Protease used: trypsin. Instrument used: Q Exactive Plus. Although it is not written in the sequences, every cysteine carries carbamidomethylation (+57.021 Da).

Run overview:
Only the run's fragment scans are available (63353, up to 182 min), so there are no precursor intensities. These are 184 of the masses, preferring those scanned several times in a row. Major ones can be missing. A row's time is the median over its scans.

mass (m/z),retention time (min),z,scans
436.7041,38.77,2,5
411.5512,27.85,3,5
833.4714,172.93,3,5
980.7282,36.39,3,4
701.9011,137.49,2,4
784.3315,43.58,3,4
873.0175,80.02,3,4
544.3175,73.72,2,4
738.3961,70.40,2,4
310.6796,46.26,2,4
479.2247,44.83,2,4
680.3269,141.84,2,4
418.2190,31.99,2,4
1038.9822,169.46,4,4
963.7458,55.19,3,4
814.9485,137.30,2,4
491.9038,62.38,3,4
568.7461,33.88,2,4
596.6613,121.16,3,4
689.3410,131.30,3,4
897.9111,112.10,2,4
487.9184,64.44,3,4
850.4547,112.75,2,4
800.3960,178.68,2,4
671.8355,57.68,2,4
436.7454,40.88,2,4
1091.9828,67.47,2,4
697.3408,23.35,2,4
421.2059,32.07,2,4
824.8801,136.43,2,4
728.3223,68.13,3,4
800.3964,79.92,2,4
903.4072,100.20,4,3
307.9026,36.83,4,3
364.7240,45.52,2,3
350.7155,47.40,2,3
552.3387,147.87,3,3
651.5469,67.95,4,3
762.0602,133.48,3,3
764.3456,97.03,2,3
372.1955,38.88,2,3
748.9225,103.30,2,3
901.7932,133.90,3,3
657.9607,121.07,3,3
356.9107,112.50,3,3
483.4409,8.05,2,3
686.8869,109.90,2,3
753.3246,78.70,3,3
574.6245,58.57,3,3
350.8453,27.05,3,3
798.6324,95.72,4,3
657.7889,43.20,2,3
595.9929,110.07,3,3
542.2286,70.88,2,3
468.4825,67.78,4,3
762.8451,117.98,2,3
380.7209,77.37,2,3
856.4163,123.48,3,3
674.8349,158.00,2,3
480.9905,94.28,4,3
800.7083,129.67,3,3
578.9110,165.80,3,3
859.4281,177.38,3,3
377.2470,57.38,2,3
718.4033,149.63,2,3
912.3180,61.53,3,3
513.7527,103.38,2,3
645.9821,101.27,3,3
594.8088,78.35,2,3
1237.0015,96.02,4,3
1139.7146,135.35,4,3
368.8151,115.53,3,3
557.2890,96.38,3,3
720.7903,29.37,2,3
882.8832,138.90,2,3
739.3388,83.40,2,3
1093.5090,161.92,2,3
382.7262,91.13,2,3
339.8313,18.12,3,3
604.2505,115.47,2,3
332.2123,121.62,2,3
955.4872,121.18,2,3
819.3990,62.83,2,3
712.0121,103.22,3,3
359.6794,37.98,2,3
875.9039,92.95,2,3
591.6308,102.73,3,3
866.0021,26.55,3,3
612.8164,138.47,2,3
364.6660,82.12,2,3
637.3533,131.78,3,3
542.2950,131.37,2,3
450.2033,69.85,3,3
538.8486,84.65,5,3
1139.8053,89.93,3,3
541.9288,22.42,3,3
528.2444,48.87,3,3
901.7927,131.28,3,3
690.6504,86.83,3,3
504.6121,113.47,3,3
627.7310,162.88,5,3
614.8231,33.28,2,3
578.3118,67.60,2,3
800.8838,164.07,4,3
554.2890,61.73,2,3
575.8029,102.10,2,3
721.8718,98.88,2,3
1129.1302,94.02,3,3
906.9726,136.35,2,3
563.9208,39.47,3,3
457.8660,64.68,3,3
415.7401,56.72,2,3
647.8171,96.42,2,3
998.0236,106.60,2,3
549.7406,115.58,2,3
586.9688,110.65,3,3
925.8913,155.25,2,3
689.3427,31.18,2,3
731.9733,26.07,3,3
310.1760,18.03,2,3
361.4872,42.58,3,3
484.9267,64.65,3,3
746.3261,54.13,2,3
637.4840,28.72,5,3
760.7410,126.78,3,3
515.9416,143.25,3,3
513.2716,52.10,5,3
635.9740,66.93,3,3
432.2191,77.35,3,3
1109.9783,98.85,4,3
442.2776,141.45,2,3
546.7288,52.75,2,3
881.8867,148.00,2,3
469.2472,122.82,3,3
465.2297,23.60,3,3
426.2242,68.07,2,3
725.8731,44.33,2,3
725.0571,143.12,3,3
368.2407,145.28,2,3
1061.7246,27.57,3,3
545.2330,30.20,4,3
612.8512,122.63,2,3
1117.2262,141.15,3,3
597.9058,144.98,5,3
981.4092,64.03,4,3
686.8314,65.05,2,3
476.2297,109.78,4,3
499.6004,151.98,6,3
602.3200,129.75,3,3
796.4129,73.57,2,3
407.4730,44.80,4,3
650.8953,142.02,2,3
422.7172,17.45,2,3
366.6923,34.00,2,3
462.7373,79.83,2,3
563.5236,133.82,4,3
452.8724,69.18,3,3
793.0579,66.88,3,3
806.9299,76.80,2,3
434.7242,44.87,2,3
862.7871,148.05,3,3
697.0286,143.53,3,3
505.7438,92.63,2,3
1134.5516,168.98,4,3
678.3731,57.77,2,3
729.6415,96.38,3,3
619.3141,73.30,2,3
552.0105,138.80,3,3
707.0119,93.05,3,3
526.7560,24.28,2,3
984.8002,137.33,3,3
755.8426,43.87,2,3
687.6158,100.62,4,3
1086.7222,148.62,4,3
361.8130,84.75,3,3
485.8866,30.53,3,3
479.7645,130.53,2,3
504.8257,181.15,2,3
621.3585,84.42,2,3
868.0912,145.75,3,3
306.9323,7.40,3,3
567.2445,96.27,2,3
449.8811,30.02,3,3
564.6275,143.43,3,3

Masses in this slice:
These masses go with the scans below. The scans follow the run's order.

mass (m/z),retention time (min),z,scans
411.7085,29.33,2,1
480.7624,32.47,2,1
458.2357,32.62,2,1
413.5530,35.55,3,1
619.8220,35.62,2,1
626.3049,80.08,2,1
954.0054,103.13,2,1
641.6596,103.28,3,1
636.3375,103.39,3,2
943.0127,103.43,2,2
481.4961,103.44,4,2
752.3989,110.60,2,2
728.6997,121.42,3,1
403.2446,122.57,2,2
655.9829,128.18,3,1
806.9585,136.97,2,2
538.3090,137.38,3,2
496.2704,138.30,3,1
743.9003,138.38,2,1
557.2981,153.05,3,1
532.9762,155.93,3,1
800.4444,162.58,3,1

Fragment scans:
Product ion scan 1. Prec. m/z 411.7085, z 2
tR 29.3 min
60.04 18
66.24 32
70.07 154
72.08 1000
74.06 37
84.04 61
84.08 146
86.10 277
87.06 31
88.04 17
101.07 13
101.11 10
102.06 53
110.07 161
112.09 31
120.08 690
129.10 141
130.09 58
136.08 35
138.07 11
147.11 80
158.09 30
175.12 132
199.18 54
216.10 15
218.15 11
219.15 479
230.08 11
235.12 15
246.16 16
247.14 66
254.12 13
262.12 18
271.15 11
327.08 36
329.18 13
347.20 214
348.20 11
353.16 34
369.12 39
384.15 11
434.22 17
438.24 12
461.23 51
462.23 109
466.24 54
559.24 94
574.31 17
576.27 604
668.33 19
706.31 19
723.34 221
Potential peptides:
#1 VFNDTAR, 0.99
Matched peaks: {"72.08": "V immonium", "120.08": "F immonium", "576.27": "y5", "219.15": "a2", "723.34": "y6", "347.20": "y3", "175.12": "y1", "462.23": "y4", "247.14": "b2", "74.06": "T immonium", "87.06": "N immonium", "112.09": "R-NH3 immonium", "158.09": "y1-NH3", "706.31": "y6-NH3", "262.12": "internal-FN", "88.04": "D immonium", "246.16": "y2", "230.08": "internal-ND"}
Looks chimeric with: HTNLVPHGTEK/3 at m/z 411.55, with y1 147.11, b3 353.16, y4 434.22, b4 466.24, y6 668.33

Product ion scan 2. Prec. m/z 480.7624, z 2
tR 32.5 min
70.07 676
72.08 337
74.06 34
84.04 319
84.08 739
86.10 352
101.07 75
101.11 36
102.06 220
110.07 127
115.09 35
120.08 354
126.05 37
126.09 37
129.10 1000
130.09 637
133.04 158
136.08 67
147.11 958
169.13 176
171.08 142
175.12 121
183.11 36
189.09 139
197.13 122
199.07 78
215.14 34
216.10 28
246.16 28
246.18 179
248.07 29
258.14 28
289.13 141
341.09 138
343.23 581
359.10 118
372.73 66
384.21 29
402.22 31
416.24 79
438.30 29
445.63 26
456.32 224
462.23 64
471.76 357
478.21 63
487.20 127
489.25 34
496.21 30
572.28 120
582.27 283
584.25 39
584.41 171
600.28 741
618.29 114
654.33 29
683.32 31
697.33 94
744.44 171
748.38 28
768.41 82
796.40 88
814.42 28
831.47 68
Potential peptides:
#1 ESCKLPVK, 0.99
Matched peaks: {"129.10": "y1-H2O", "147.11": "y1", "600.28": "b5-H2O", "84.08": "K-NH3 immonium", "70.07": "P immonium", "130.09": "y1-NH3", "343.23": "y3", "471.76": "precursor-H2O 2+", "86.10": "L/I immonium", "72.08": "V immonium", "84.04": "E-H2O immonium", "456.32": "y4", "102.06": "a1", "246.18": "y2", "169.13": "internal-PV-CO", "584.41": "y5", "744.44": "y6", "133.04": "C(cam) immonium", "289.13": "internal-CK", "189.09": "a2", "487.20": "b4-H2O", "197.13": "internal-PV", "359.10": "b3-H2O", "618.29": "b5", "697.33": "b6-H2O", "796.40": "b7-H2O", "416.24": "y7 2+", "199.07": "b2-H2O", "831.47": "y7", "372.73": "y6 2+", "101.11": "K immonium", "489.25": "internal-SCKL", "402.22": "internal-CKL", "248.07": "internal-SC", "438.30": "y4-H2O", "814.42": "b7"}

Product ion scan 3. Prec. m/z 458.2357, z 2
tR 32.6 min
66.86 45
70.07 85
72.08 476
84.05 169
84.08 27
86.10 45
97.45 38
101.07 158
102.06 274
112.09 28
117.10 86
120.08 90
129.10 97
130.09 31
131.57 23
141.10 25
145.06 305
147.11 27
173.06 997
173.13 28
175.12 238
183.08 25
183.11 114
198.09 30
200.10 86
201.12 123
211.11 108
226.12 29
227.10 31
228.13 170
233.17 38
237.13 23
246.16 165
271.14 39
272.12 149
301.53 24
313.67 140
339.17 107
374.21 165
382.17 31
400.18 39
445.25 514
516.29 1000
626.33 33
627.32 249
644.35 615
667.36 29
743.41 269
Potential peptides:
#1 (carb)-EVQAAQAR, 0.90
Matched peaks: {"516.29": "y5", "173.06": "b1", "644.35": "y6", "445.25": "y4", "72.08": "V immonium", "145.06": "a1", "102.06": "E immonium", "743.41": "y7", "627.32": "y6-NH3", "175.12": "y1", "228.13": "internal-VQ", "84.05": "E-H2O immonium", "246.16": "y2", "374.21": "y3", "101.07": "Q immonium", "272.12": "b2", "200.10": "internal-QA", "400.18": "b3", "271.14": "internal-QAA", "382.17": "b3-H2O", "112.09": "R-NH3 immonium"}

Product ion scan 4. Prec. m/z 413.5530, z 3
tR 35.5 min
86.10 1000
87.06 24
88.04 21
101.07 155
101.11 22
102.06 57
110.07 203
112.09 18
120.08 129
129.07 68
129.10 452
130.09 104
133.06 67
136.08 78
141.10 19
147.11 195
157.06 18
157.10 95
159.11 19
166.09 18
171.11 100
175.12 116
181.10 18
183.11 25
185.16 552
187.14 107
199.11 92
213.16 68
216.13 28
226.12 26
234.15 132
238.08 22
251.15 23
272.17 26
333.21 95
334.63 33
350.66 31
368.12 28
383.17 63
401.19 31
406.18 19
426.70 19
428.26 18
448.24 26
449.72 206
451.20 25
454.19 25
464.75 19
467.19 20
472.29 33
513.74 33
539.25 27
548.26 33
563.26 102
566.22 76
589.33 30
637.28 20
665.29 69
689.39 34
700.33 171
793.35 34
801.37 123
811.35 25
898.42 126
Potential peptides:
#1 LVGAPTHDDVSK, 0.90
Matched peaks: {"86.10": "L/I immonium", "185.16": "a2", "129.10": "y1-H2O", "449.72": "y8 2+", "110.07": "H immonium", "147.11": "y1", "700.33": "y6", "101.07": "internal-GA-CO", "234.15": "y2", "898.42": "y8", "801.37": "y7", "130.09": "y1-NH3", "563.26": "y5", "171.11": "internal-PT-CO", "333.21": "y3", "157.10": "internal-VG", "199.11": "internal-PT", "566.22": "internal-PTHDD", "665.29": "internal-PTHDDV", "213.16": "b2", "129.07": "internal-GA", "513.74": "y10 2+", "401.19": "y7 2+", "350.66": "y6 2+", "216.13": "y2-H2O", "368.12": "internal-HDD", "448.24": "y4", "226.12": "internal-GAP", "451.20": "internal-PTHD", "101.11": "K immonium", "88.04": "D immonium", "467.19": "internal-HDDV", "181.10": "internal-PT-H2O"}

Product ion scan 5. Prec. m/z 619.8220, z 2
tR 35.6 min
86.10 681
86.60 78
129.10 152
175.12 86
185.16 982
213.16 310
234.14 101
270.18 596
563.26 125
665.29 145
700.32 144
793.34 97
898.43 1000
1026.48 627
The same neutral mass as scan 4, in a different charge state and at about the same time. Recurring here: scan 4's b2, y2, y5, y6 and y8.
Potential peptides:
#1 LVGAPTHDDVSK, 0.99
Matched peaks: {"898.43": "y8", "185.16": "a2", "86.10": "L/I immonium", "1026.48": "y10", "270.18": "b3", "213.16": "b2", "129.10": "y1-H2O", "665.29": "internal-PTHDDV", "700.32": "y6", "563.26": "y5", "234.14": "y2"}

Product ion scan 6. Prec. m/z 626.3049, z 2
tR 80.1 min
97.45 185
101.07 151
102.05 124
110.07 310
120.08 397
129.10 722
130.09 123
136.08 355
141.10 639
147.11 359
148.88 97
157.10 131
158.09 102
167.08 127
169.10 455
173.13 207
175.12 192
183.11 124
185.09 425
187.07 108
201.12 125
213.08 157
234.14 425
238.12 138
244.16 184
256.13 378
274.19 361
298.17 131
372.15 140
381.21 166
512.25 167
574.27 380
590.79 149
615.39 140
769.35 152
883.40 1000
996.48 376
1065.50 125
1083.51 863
Potential peptides:
#1 APSINEQMFSK, 0.99
Matched peaks: {"883.40": "y7", "1083.51": "y9", "129.10": "y1-H2O", "141.10": "a2", "169.10": "b2", "185.09": "internal-PS", "234.14": "y2", "120.08": "F immonium", "256.13": "b3", "996.48": "y8", "147.11": "y1", "173.13": "internal-SI-CO", "512.25": "y4", "381.21": "y3", "769.35": "y6", "101.07": "Q immonium", "590.79": "y10 2+", "372.15": "internal-NEQ", "238.12": "b3-H2O", "157.10": "internal-PS-CO", "298.17": "internal-PSI", "167.08": "internal-PS-H2O", "201.12": "internal-SI", "1065.50": "y9-H2O", "183.11": "internal-SI-H2O", "102.05": "E immonium", "130.09": "y1-NH3"}

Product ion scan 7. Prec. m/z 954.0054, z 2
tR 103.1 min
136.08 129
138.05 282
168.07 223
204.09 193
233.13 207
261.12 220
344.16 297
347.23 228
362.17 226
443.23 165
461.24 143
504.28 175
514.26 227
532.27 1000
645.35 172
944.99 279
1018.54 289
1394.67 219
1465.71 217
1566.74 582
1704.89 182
Potential peptides:
#1 KVITAFNDGLNHLDSLK with a sodium ion in place of a proton (+21.982 Da); the site is not settled, 0.40
#2 other, 0.60
Matched peaks: {"1566.74": "y14", "1018.54": "y9", "944.99": "precursor-H2O 2+", "347.23": "y3", "1394.67": "y12", "1465.71": "y13"}

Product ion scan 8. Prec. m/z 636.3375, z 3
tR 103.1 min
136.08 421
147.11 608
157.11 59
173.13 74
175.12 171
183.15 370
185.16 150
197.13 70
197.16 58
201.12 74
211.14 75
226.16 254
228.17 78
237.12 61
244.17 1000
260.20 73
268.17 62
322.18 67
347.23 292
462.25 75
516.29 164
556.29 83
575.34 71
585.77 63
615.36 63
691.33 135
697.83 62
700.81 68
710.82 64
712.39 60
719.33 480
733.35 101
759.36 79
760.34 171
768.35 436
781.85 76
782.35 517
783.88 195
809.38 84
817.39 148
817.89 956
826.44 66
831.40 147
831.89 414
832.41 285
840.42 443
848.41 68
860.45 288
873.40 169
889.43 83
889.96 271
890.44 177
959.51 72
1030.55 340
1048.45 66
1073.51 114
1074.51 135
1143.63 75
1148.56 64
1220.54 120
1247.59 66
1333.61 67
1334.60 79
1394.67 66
Potential peptides:
#1 KVITAFNDGLNHLDSLK with a sodium ion in place of a proton (+21.982 Da); the site is not settled, 0.90
Matched peaks: {"147.11": "y1", "840.42": "y15 2+", "347.23": "y3", "889.96": "y16 2+", "783.88": "y14 2+", "733.35": "y13 2+", "228.17": "b2", "462.25": "y4", "211.14": "b2-NH3", "260.20": "y2", "575.34": "y5", "1394.67": "y12", "826.44": "y7", "1247.59": "y11", "697.83": "y12 2+", "712.39": "y6"}

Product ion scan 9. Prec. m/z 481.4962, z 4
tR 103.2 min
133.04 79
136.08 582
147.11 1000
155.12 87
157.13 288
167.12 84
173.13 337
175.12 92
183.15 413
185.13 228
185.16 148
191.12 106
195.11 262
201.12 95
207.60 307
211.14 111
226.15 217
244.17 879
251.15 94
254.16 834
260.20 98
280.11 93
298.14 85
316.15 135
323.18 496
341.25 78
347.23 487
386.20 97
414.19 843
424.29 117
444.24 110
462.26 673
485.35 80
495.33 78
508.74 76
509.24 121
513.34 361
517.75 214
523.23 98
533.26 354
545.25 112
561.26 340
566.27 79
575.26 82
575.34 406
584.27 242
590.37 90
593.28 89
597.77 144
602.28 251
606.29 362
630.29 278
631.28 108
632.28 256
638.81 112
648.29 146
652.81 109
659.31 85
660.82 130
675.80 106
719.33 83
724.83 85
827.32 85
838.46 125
Relative to scan 8, this peptide measures about 15.97 Da heavier. The peaks in common include scan 8's y1, y2, y3, y4 and y5.
Potential peptides:
#1 KVITAFNDGLNHLDSLK + a calcium ion in place of two protons (+37.947 Da) (site open), 0.90
Matched peaks: {"147.11": "y1", "462.26": "y4", "347.23": "y3", "575.34": "y5", "606.29": "b11 2+", "513.34": "b5", "632.28": "y11 2+", "597.77": "b11-NH3 2+", "316.15": "internal-LDS", "424.29": "b4-H2O", "211.14": "b2-NH3", "444.24": "y4-H2O", "260.20": "y2", "298.14": "internal-LDS-H2O", "575.26": "y10 2+", "485.35": "a5", "495.33": "b5-H2O", "341.25": "b3"}

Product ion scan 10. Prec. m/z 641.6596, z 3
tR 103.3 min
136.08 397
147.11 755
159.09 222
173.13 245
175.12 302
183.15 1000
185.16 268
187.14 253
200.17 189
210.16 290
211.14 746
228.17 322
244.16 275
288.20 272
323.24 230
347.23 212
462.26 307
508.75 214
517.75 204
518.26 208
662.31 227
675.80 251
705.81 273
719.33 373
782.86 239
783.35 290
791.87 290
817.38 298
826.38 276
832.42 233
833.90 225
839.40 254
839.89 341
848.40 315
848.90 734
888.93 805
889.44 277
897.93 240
Potential peptides:
#1 KVITAFNDGLNHLDSLK and a calcium ion in place of two protons (+37.947 Da), position not fixed by the fragments, 0.40
#2 other, 0.60
Matched peaks: {"888.93": "b16 2+", "147.11": "y1", "211.14": "b2-NH3", "839.89": "y15-NH3 2+", "228.17": "b2", "848.40": "y15 2+", "462.26": "y4", "783.35": "y14-NH3 2+", "210.16": "b2-H2O", "791.87": "y14 2+", "705.81": "y12 2+", "839.40": "y15-H2O 2+", "897.93": "y16 2+", "782.86": "y14-H2O 2+", "323.24": "b3-H2O", "347.23": "y3", "200.17": "a2"}

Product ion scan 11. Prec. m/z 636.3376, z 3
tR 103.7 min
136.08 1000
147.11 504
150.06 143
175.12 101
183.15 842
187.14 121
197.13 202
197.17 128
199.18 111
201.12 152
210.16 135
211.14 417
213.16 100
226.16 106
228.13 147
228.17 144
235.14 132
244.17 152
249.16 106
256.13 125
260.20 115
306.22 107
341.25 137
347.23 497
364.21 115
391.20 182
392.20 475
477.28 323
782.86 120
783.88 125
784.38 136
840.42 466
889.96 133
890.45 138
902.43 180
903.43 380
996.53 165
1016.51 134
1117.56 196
Potential peptides:
#1 KVITAFNDGLNHLDSLK plus a sodium ion in place of a proton (+21.982 Da), site not determined, 0.40
#2 other, 0.60
Matched peaks: {"147.11": "y1", "347.23": "y3", "840.42": "y15 2+", "211.14": "b2-NH3", "996.53": "y9", "228.17": "b2", "341.25": "b3", "784.38": "y14 2+ M+1", "210.16": "b2-H2O", "889.96": "y16 2+", "783.88": "y14 2+", "260.20": "y2"}

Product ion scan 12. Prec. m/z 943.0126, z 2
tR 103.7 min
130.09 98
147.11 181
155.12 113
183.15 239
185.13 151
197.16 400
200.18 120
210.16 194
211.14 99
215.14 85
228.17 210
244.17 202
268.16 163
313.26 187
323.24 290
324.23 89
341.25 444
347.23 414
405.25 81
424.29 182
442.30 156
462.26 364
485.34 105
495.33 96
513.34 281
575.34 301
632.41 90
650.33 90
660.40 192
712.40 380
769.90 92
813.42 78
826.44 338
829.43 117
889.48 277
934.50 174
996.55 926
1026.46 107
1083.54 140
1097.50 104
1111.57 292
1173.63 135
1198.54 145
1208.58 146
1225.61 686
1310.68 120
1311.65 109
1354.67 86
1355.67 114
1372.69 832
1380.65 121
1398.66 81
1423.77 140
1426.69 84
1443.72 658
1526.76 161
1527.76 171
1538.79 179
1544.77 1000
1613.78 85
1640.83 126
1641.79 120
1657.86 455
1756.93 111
Relative to scan 8, the neutral mass is about 21.98 Da lighter. Recurring here: that scan's b2, y1, y3, y4, y5, y6 and y7. Shifted by that mass, divided by the ion's charge: that scan's y11 to 1225.61, y12 to 1372.69, y15 2+ to 829.43.
Potential peptides:
#1 KVITAFNDGLNHLDSLK, 0.99
Matched peaks: {"1544.77": "y14", "996.55": "y9", "1372.69": "y12", "1225.61": "y11", "1443.72": "y13", "1657.86": "y15", "341.25": "b3", "347.23": "y3", "712.40": "y6", "462.26": "y4", "826.44": "y7", "575.34": "y5", "1111.57": "y10", "323.24": "b3-H2O", "513.34": "b5", "889.48": "b8", "228.17": "b2", "210.16": "b2-H2O", "660.40": "b6", "313.26": "a3", "424.29": "b4-H2O", "147.11": "y1", "1538.79": "b14", "934.50": "precursor-NH3 2+", "1527.76": "y14-H2O M+1", "1526.76": "y14-H2O", "442.30": "b4", "1208.58": "y11-NH3", "1423.77": "b13", "1173.63": "b11", "1640.83": "y15-NH3", "200.18": "a2", "1310.68": "b12", "829.43": "y15 2+", "1355.67": "y12-NH3", "1756.93": "y16", "485.34": "a5", "211.14": "b2-NH3", "130.09": "y1-NH3", "495.33": "b5-H2O", "769.90": "b14 2+", "632.41": "a6", "324.23": "b3-NH3", "1354.67": "y12-H2O", "215.14": "internal-IT", "1426.69": "y13-NH3", "813.42": "b15 2+"}

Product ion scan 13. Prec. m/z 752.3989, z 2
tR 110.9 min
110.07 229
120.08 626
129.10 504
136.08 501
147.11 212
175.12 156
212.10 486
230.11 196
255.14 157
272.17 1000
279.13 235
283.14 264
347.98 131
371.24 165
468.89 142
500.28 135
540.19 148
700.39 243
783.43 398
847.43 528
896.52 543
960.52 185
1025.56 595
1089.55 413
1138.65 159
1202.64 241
Potential peptides:
#1 GATALELM(ox)SIEVPR at M+1, 0.99
Matched peaks: {"272.17": "y2", "1025.56": "y9-CH4SO", "896.52": "y8-CH4SO", "847.43": "y7", "212.10": "b3-H2O", "1089.55": "y9", "283.14": "b4-H2O", "700.39": "y6", "1202.64": "y10", "230.11": "b3", "960.52": "y8", "371.24": "y3", "1138.65": "y10-CH4SO", "255.14": "y2-NH3", "175.12": "y1", "500.28": "y4"}

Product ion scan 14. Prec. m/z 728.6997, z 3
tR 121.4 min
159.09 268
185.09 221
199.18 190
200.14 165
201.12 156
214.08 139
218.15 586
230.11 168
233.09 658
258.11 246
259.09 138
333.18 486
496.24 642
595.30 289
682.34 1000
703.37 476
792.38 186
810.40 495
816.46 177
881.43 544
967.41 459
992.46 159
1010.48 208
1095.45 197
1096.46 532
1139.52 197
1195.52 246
Potential peptides:
#1 AALGYNILTQEEAQSVYDAK, 0.99
Matched peaks: {"682.34": "y6", "496.24": "y4", "218.15": "y2", "881.43": "y8", "810.40": "y7", "333.18": "y3", "703.37": "b7", "595.30": "y5", "258.11": "internal-QE", "1010.48": "y9", "1139.52": "y10", "792.38": "y7-H2O", "816.46": "b8", "230.11": "internal-TQ", "200.14": "y2-H2O", "992.46": "y9-H2O", "201.12": "y2-NH3", "259.09": "internal-EE"}

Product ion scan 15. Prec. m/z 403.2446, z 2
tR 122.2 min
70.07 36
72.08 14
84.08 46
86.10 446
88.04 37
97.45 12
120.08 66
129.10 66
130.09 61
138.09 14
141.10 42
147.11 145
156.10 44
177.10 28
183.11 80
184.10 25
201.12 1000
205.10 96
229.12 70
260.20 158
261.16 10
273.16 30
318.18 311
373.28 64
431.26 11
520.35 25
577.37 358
Potential peptides:
#1 DLGFLLK, 0.99
Matched peaks: {"201.12": "a2", "86.10": "L/I immonium", "577.37": "y5", "318.18": "internal-LGF", "260.20": "y2", "147.11": "y1", "205.10": "internal-GF", "229.12": "b2", "120.08": "F immonium", "129.10": "y1-H2O", "373.28": "y3", "130.09": "y1-NH3", "84.08": "K-NH3 immonium", "88.04": "a1", "177.10": "internal-GF-CO", "520.35": "y4", "431.26": "internal-LGFL", "261.16": "internal-FL"}

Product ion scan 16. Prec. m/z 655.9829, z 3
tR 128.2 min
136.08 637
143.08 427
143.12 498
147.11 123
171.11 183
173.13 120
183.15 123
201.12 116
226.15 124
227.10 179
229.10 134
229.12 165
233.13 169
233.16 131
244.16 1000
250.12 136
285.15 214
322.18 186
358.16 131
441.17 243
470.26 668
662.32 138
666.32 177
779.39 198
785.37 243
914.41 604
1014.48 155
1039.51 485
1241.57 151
Potential peptides:
#1 GLNYYLPMVEEGEPEPK at M+1, 0.99
Matched peaks: {"244.16": "y2", "470.26": "y4", "136.08": "Y immonium", "914.41": "y8", "143.12": "a2", "441.17": "internal-NYY", "785.37": "y7", "285.15": "b3", "171.11": "b2", "227.10": "internal-EP", "229.12": "internal-VE", "1241.57": "y11", "229.10": "internal-PM", "358.16": "internal-VEE", "226.15": "y2-H2O", "147.11": "y1", "201.12": "internal-VE-CO"}

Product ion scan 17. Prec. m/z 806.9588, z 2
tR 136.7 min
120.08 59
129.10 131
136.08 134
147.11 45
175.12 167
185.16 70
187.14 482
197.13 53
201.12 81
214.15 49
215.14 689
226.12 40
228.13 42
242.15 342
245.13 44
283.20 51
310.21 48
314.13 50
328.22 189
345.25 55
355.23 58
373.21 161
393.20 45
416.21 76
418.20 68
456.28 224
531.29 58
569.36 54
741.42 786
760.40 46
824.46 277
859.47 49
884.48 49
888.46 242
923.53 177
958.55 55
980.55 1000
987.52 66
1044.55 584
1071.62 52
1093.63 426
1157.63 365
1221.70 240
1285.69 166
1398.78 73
Potential peptides:
#1 TLLQIGVM(ox)PLLNER, 0.99
Matched peaks: {"980.55": "y9-CH4SO", "741.42": "y6", "215.14": "b2", "1044.55": "y9", "187.14": "a2", "1093.63": "y10-CH4SO", "1157.63": "y10", "242.15": "internal-LQ", "824.46": "y7-CH4SO", "888.46": "y7", "456.28": "b4", "328.22": "b3", "923.53": "y8-CH4SO", "175.12": "y1", "1285.69": "y11", "1398.78": "y12", "418.20": "y3", "987.52": "y8", "355.23": "internal-LLQ", "531.29": "y4", "569.36": "b5", "197.13": "b2-H2O", "214.15": "internal-LQ-CO", "310.21": "b3-H2O", "228.13": "internal-LN"}

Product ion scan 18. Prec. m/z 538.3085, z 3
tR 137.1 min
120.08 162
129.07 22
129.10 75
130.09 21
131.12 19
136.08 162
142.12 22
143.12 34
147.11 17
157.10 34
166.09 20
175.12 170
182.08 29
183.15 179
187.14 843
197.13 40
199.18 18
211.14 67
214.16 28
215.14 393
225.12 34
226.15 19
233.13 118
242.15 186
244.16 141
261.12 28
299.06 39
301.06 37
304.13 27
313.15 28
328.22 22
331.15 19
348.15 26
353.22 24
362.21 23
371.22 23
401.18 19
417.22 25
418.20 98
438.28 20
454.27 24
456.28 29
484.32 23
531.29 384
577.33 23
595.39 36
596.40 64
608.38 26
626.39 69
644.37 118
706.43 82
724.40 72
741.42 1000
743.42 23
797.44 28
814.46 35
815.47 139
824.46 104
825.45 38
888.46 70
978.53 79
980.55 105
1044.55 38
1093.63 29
The same neutral mass as scan 17, in a different charge state and at about the same time. The peaks in common include that scan's b3, b4, y1, y3, y4, y6, y7 and y9.
Potential peptides:
#1 TLLQIGVM(ox)PLLNER, 0.99
Matched peaks: {"741.42": "y6", "187.14": "a2", "215.14": "b2", "531.29": "y4", "242.15": "internal-LQ", "183.15": "internal-PL-CO", "175.12": "y1", "644.37": "y5", "980.55": "y9-CH4SO", "824.46": "y7-CH4SO", "418.20": "y3", "129.10": "internal-GV-CO", "724.40": "y6-NH3", "888.46": "y7", "626.39": "b6", "211.14": "internal-PL", "197.13": "b2-H2O", "1044.55": "y9", "157.10": "internal-GV", "1093.63": "y10-CH4SO", "456.28": "b4", "214.16": "internal-LQ-CO", "304.13": "internal-GVM(ox)", "608.38": "b6-H2O", "417.22": "internal-IGVM(ox)", "371.22": "y6 2+", "328.22": "b3", "438.28": "b4-H2O", "401.18": "y3-NH3"}

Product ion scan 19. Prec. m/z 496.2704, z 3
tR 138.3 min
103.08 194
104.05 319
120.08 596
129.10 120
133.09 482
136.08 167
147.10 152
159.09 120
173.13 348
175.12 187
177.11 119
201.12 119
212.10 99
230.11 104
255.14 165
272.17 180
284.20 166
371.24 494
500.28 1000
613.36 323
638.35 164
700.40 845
Potential peptides:
#1 GATALELMSIEVPR, 0.99
Matched peaks: {"500.28": "y4", "700.40": "y6", "371.24": "y3", "173.13": "internal-SI-CO", "613.36": "y5", "104.05": "M immonium", "175.12": "y1", "272.17": "y2", "255.14": "y2-NH3", "638.35": "b7-H2O", "201.12": "internal-SI", "230.11": "b3", "212.10": "b3-H2O"}

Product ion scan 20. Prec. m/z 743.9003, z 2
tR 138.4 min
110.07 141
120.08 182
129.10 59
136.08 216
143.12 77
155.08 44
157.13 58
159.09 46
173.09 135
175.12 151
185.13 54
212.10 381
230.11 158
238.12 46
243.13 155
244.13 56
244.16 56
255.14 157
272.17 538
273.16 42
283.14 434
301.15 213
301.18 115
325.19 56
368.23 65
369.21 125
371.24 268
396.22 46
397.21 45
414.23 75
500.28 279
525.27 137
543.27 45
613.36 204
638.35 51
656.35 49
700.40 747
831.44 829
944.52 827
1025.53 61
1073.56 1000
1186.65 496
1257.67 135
The same neutral mass as scan 19, in a different charge state and at about the same time. Recurring here: scan 19's b3, y1, y2, y3, y4, y5 and y6.
Potential peptides:
#1 GATALELMSIEVPR, 0.99
Matched peaks: {"1073.56": "y9", "831.44": "y7", "944.52": "y8", "700.40": "y6", "272.17": "y2", "1186.65": "y10", "283.14": "b4-H2O", "212.10": "b3-H2O", "500.28": "y4", "371.24": "y3", "301.15": "b4", "613.36": "y5", "230.11": "b3", "255.14": "y2-NH3", "243.13": "internal-LE", "175.12": "y1", "525.27": "b6-H2O", "173.09": "internal-AT", "414.23": "b5", "157.13": "internal-AL-CO", "244.13": "internal-ATA", "185.13": "internal-AL", "638.35": "b7-H2O", "396.22": "b5-H2O", "543.27": "b6", "155.08": "internal-AT-H2O", "273.16": "a4"}

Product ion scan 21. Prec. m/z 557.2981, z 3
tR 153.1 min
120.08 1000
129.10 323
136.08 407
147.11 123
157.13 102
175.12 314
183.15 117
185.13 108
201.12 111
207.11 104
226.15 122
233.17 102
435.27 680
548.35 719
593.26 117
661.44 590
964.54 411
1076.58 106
Potential peptides:
#1 LNSDYISSELIFLR, 0.90
Matched peaks: {"120.08": "F immonium", "548.35": "y4", "435.27": "y3", "661.44": "y5", "964.54": "y8", "136.08": "Y immonium", "175.12": "y1", "593.26": "b5", "201.12": "internal-IS"}

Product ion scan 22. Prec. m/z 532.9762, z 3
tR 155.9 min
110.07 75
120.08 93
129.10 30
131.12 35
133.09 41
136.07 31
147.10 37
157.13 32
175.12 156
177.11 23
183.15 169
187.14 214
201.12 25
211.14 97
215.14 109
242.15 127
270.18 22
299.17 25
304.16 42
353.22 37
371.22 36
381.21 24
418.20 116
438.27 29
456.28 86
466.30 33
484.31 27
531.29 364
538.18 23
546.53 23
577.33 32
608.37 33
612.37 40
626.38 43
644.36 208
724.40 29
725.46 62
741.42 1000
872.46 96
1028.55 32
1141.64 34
Against scan 17, the neutral mass is about 16.00 Da lighter. Shared peaks include that scan's b2, b4, y1, y3, y4 and y6. Shifted by that mass: scan 17's y7 to 872.46, y9 to 1028.55, y10 to 1141.64.
Potential peptides:
#1 TLLQIGVMPLLNER, 0.99
Matched peaks: {"741.42": "y6", "531.29": "y4", "187.14": "a2", "644.36": "y5", "183.15": "internal-PL-CO", "175.12": "y1", "242.15": "internal-LQ", "418.20": "y3", "215.14": "b2", "211.14": "internal-PL", "872.46": "y7", "456.28": "b4", "725.46": "b7", "626.38": "b6", "304.16": "y2", "371.22": "y6 2+", "1141.64": "y10", "608.37": "b6-H2O", "1028.55": "y9", "724.40": "y6-NH3", "438.27": "b4-H2O", "299.17": "internal-QIG", "270.18": "internal-IGV"}

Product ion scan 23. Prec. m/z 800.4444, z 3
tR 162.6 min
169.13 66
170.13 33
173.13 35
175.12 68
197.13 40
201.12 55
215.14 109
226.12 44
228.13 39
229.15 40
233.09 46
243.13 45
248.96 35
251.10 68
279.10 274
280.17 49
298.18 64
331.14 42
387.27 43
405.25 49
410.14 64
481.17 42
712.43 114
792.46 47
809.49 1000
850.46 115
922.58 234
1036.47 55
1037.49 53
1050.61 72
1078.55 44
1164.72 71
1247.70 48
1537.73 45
Potential peptides:
#1 YDMAQVLLETANKLPPIDLVR, 0.90
Matched peaks: {"809.49": "y7", "279.10": "b2", "922.58": "y8", "712.43": "y6", "215.14": "internal-LE-CO", "1164.72": "y10", "251.10": "a2", "175.12": "y1", "410.14": "b3", "405.25": "y7 2+", "792.46": "y7-NH3", "243.13": "internal-LE", "387.27": "y3", "481.17": "b4", "331.14": "internal-MAQ", "228.13": "internal-QV"}

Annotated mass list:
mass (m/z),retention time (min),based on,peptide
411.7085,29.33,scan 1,VFNDTAR
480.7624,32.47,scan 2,ESCKLPVK
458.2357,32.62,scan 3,(carb)-EVQAAQAR
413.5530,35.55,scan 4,LVGAPTHDDVSK
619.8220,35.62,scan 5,LVGAPTHDDVSK
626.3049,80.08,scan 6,APSINEQMFSK
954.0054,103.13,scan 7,"KVITAFNDGLNHLDSLK plus a sodium ion in place of a proton (+21.982 Da), site not determined (only a guess)"
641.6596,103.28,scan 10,KVITAFNDGLNHLDSLK with a calcium ion in place of two protons (+37.947 Da); the site is not settled (only a guess)
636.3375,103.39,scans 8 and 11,"KVITAFNDGLNHLDSLK, carrying a sodium ion in place of a proton (+21.982 Da) at an undetermined site"
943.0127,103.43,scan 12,KVITAFNDGLNHLDSLK
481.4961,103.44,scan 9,"KVITAFNDGLNHLDSLK, carrying a calcium ion in place of two protons (+37.947 Da) at an undetermined site"
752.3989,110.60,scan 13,GATALELM(ox)SIEVPR at M+1
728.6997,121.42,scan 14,AALGYNILTQEEAQSVYDAK
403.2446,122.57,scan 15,DLGFLLK
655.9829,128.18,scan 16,GLNYYLPMVEEGEPEPK at M+1
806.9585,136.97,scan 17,TLLQIGVM(ox)PLLNER
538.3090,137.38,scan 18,TLLQIGVM(ox)PLLNER
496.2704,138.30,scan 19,GATALELMSIEVPR
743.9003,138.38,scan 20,GATALELMSIEVPR
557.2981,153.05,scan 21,LNSDYISSELIFLR
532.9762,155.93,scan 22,TLLQIGVMPLLNER
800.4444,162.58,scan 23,YDMAQVLLETANKLPPIDLVR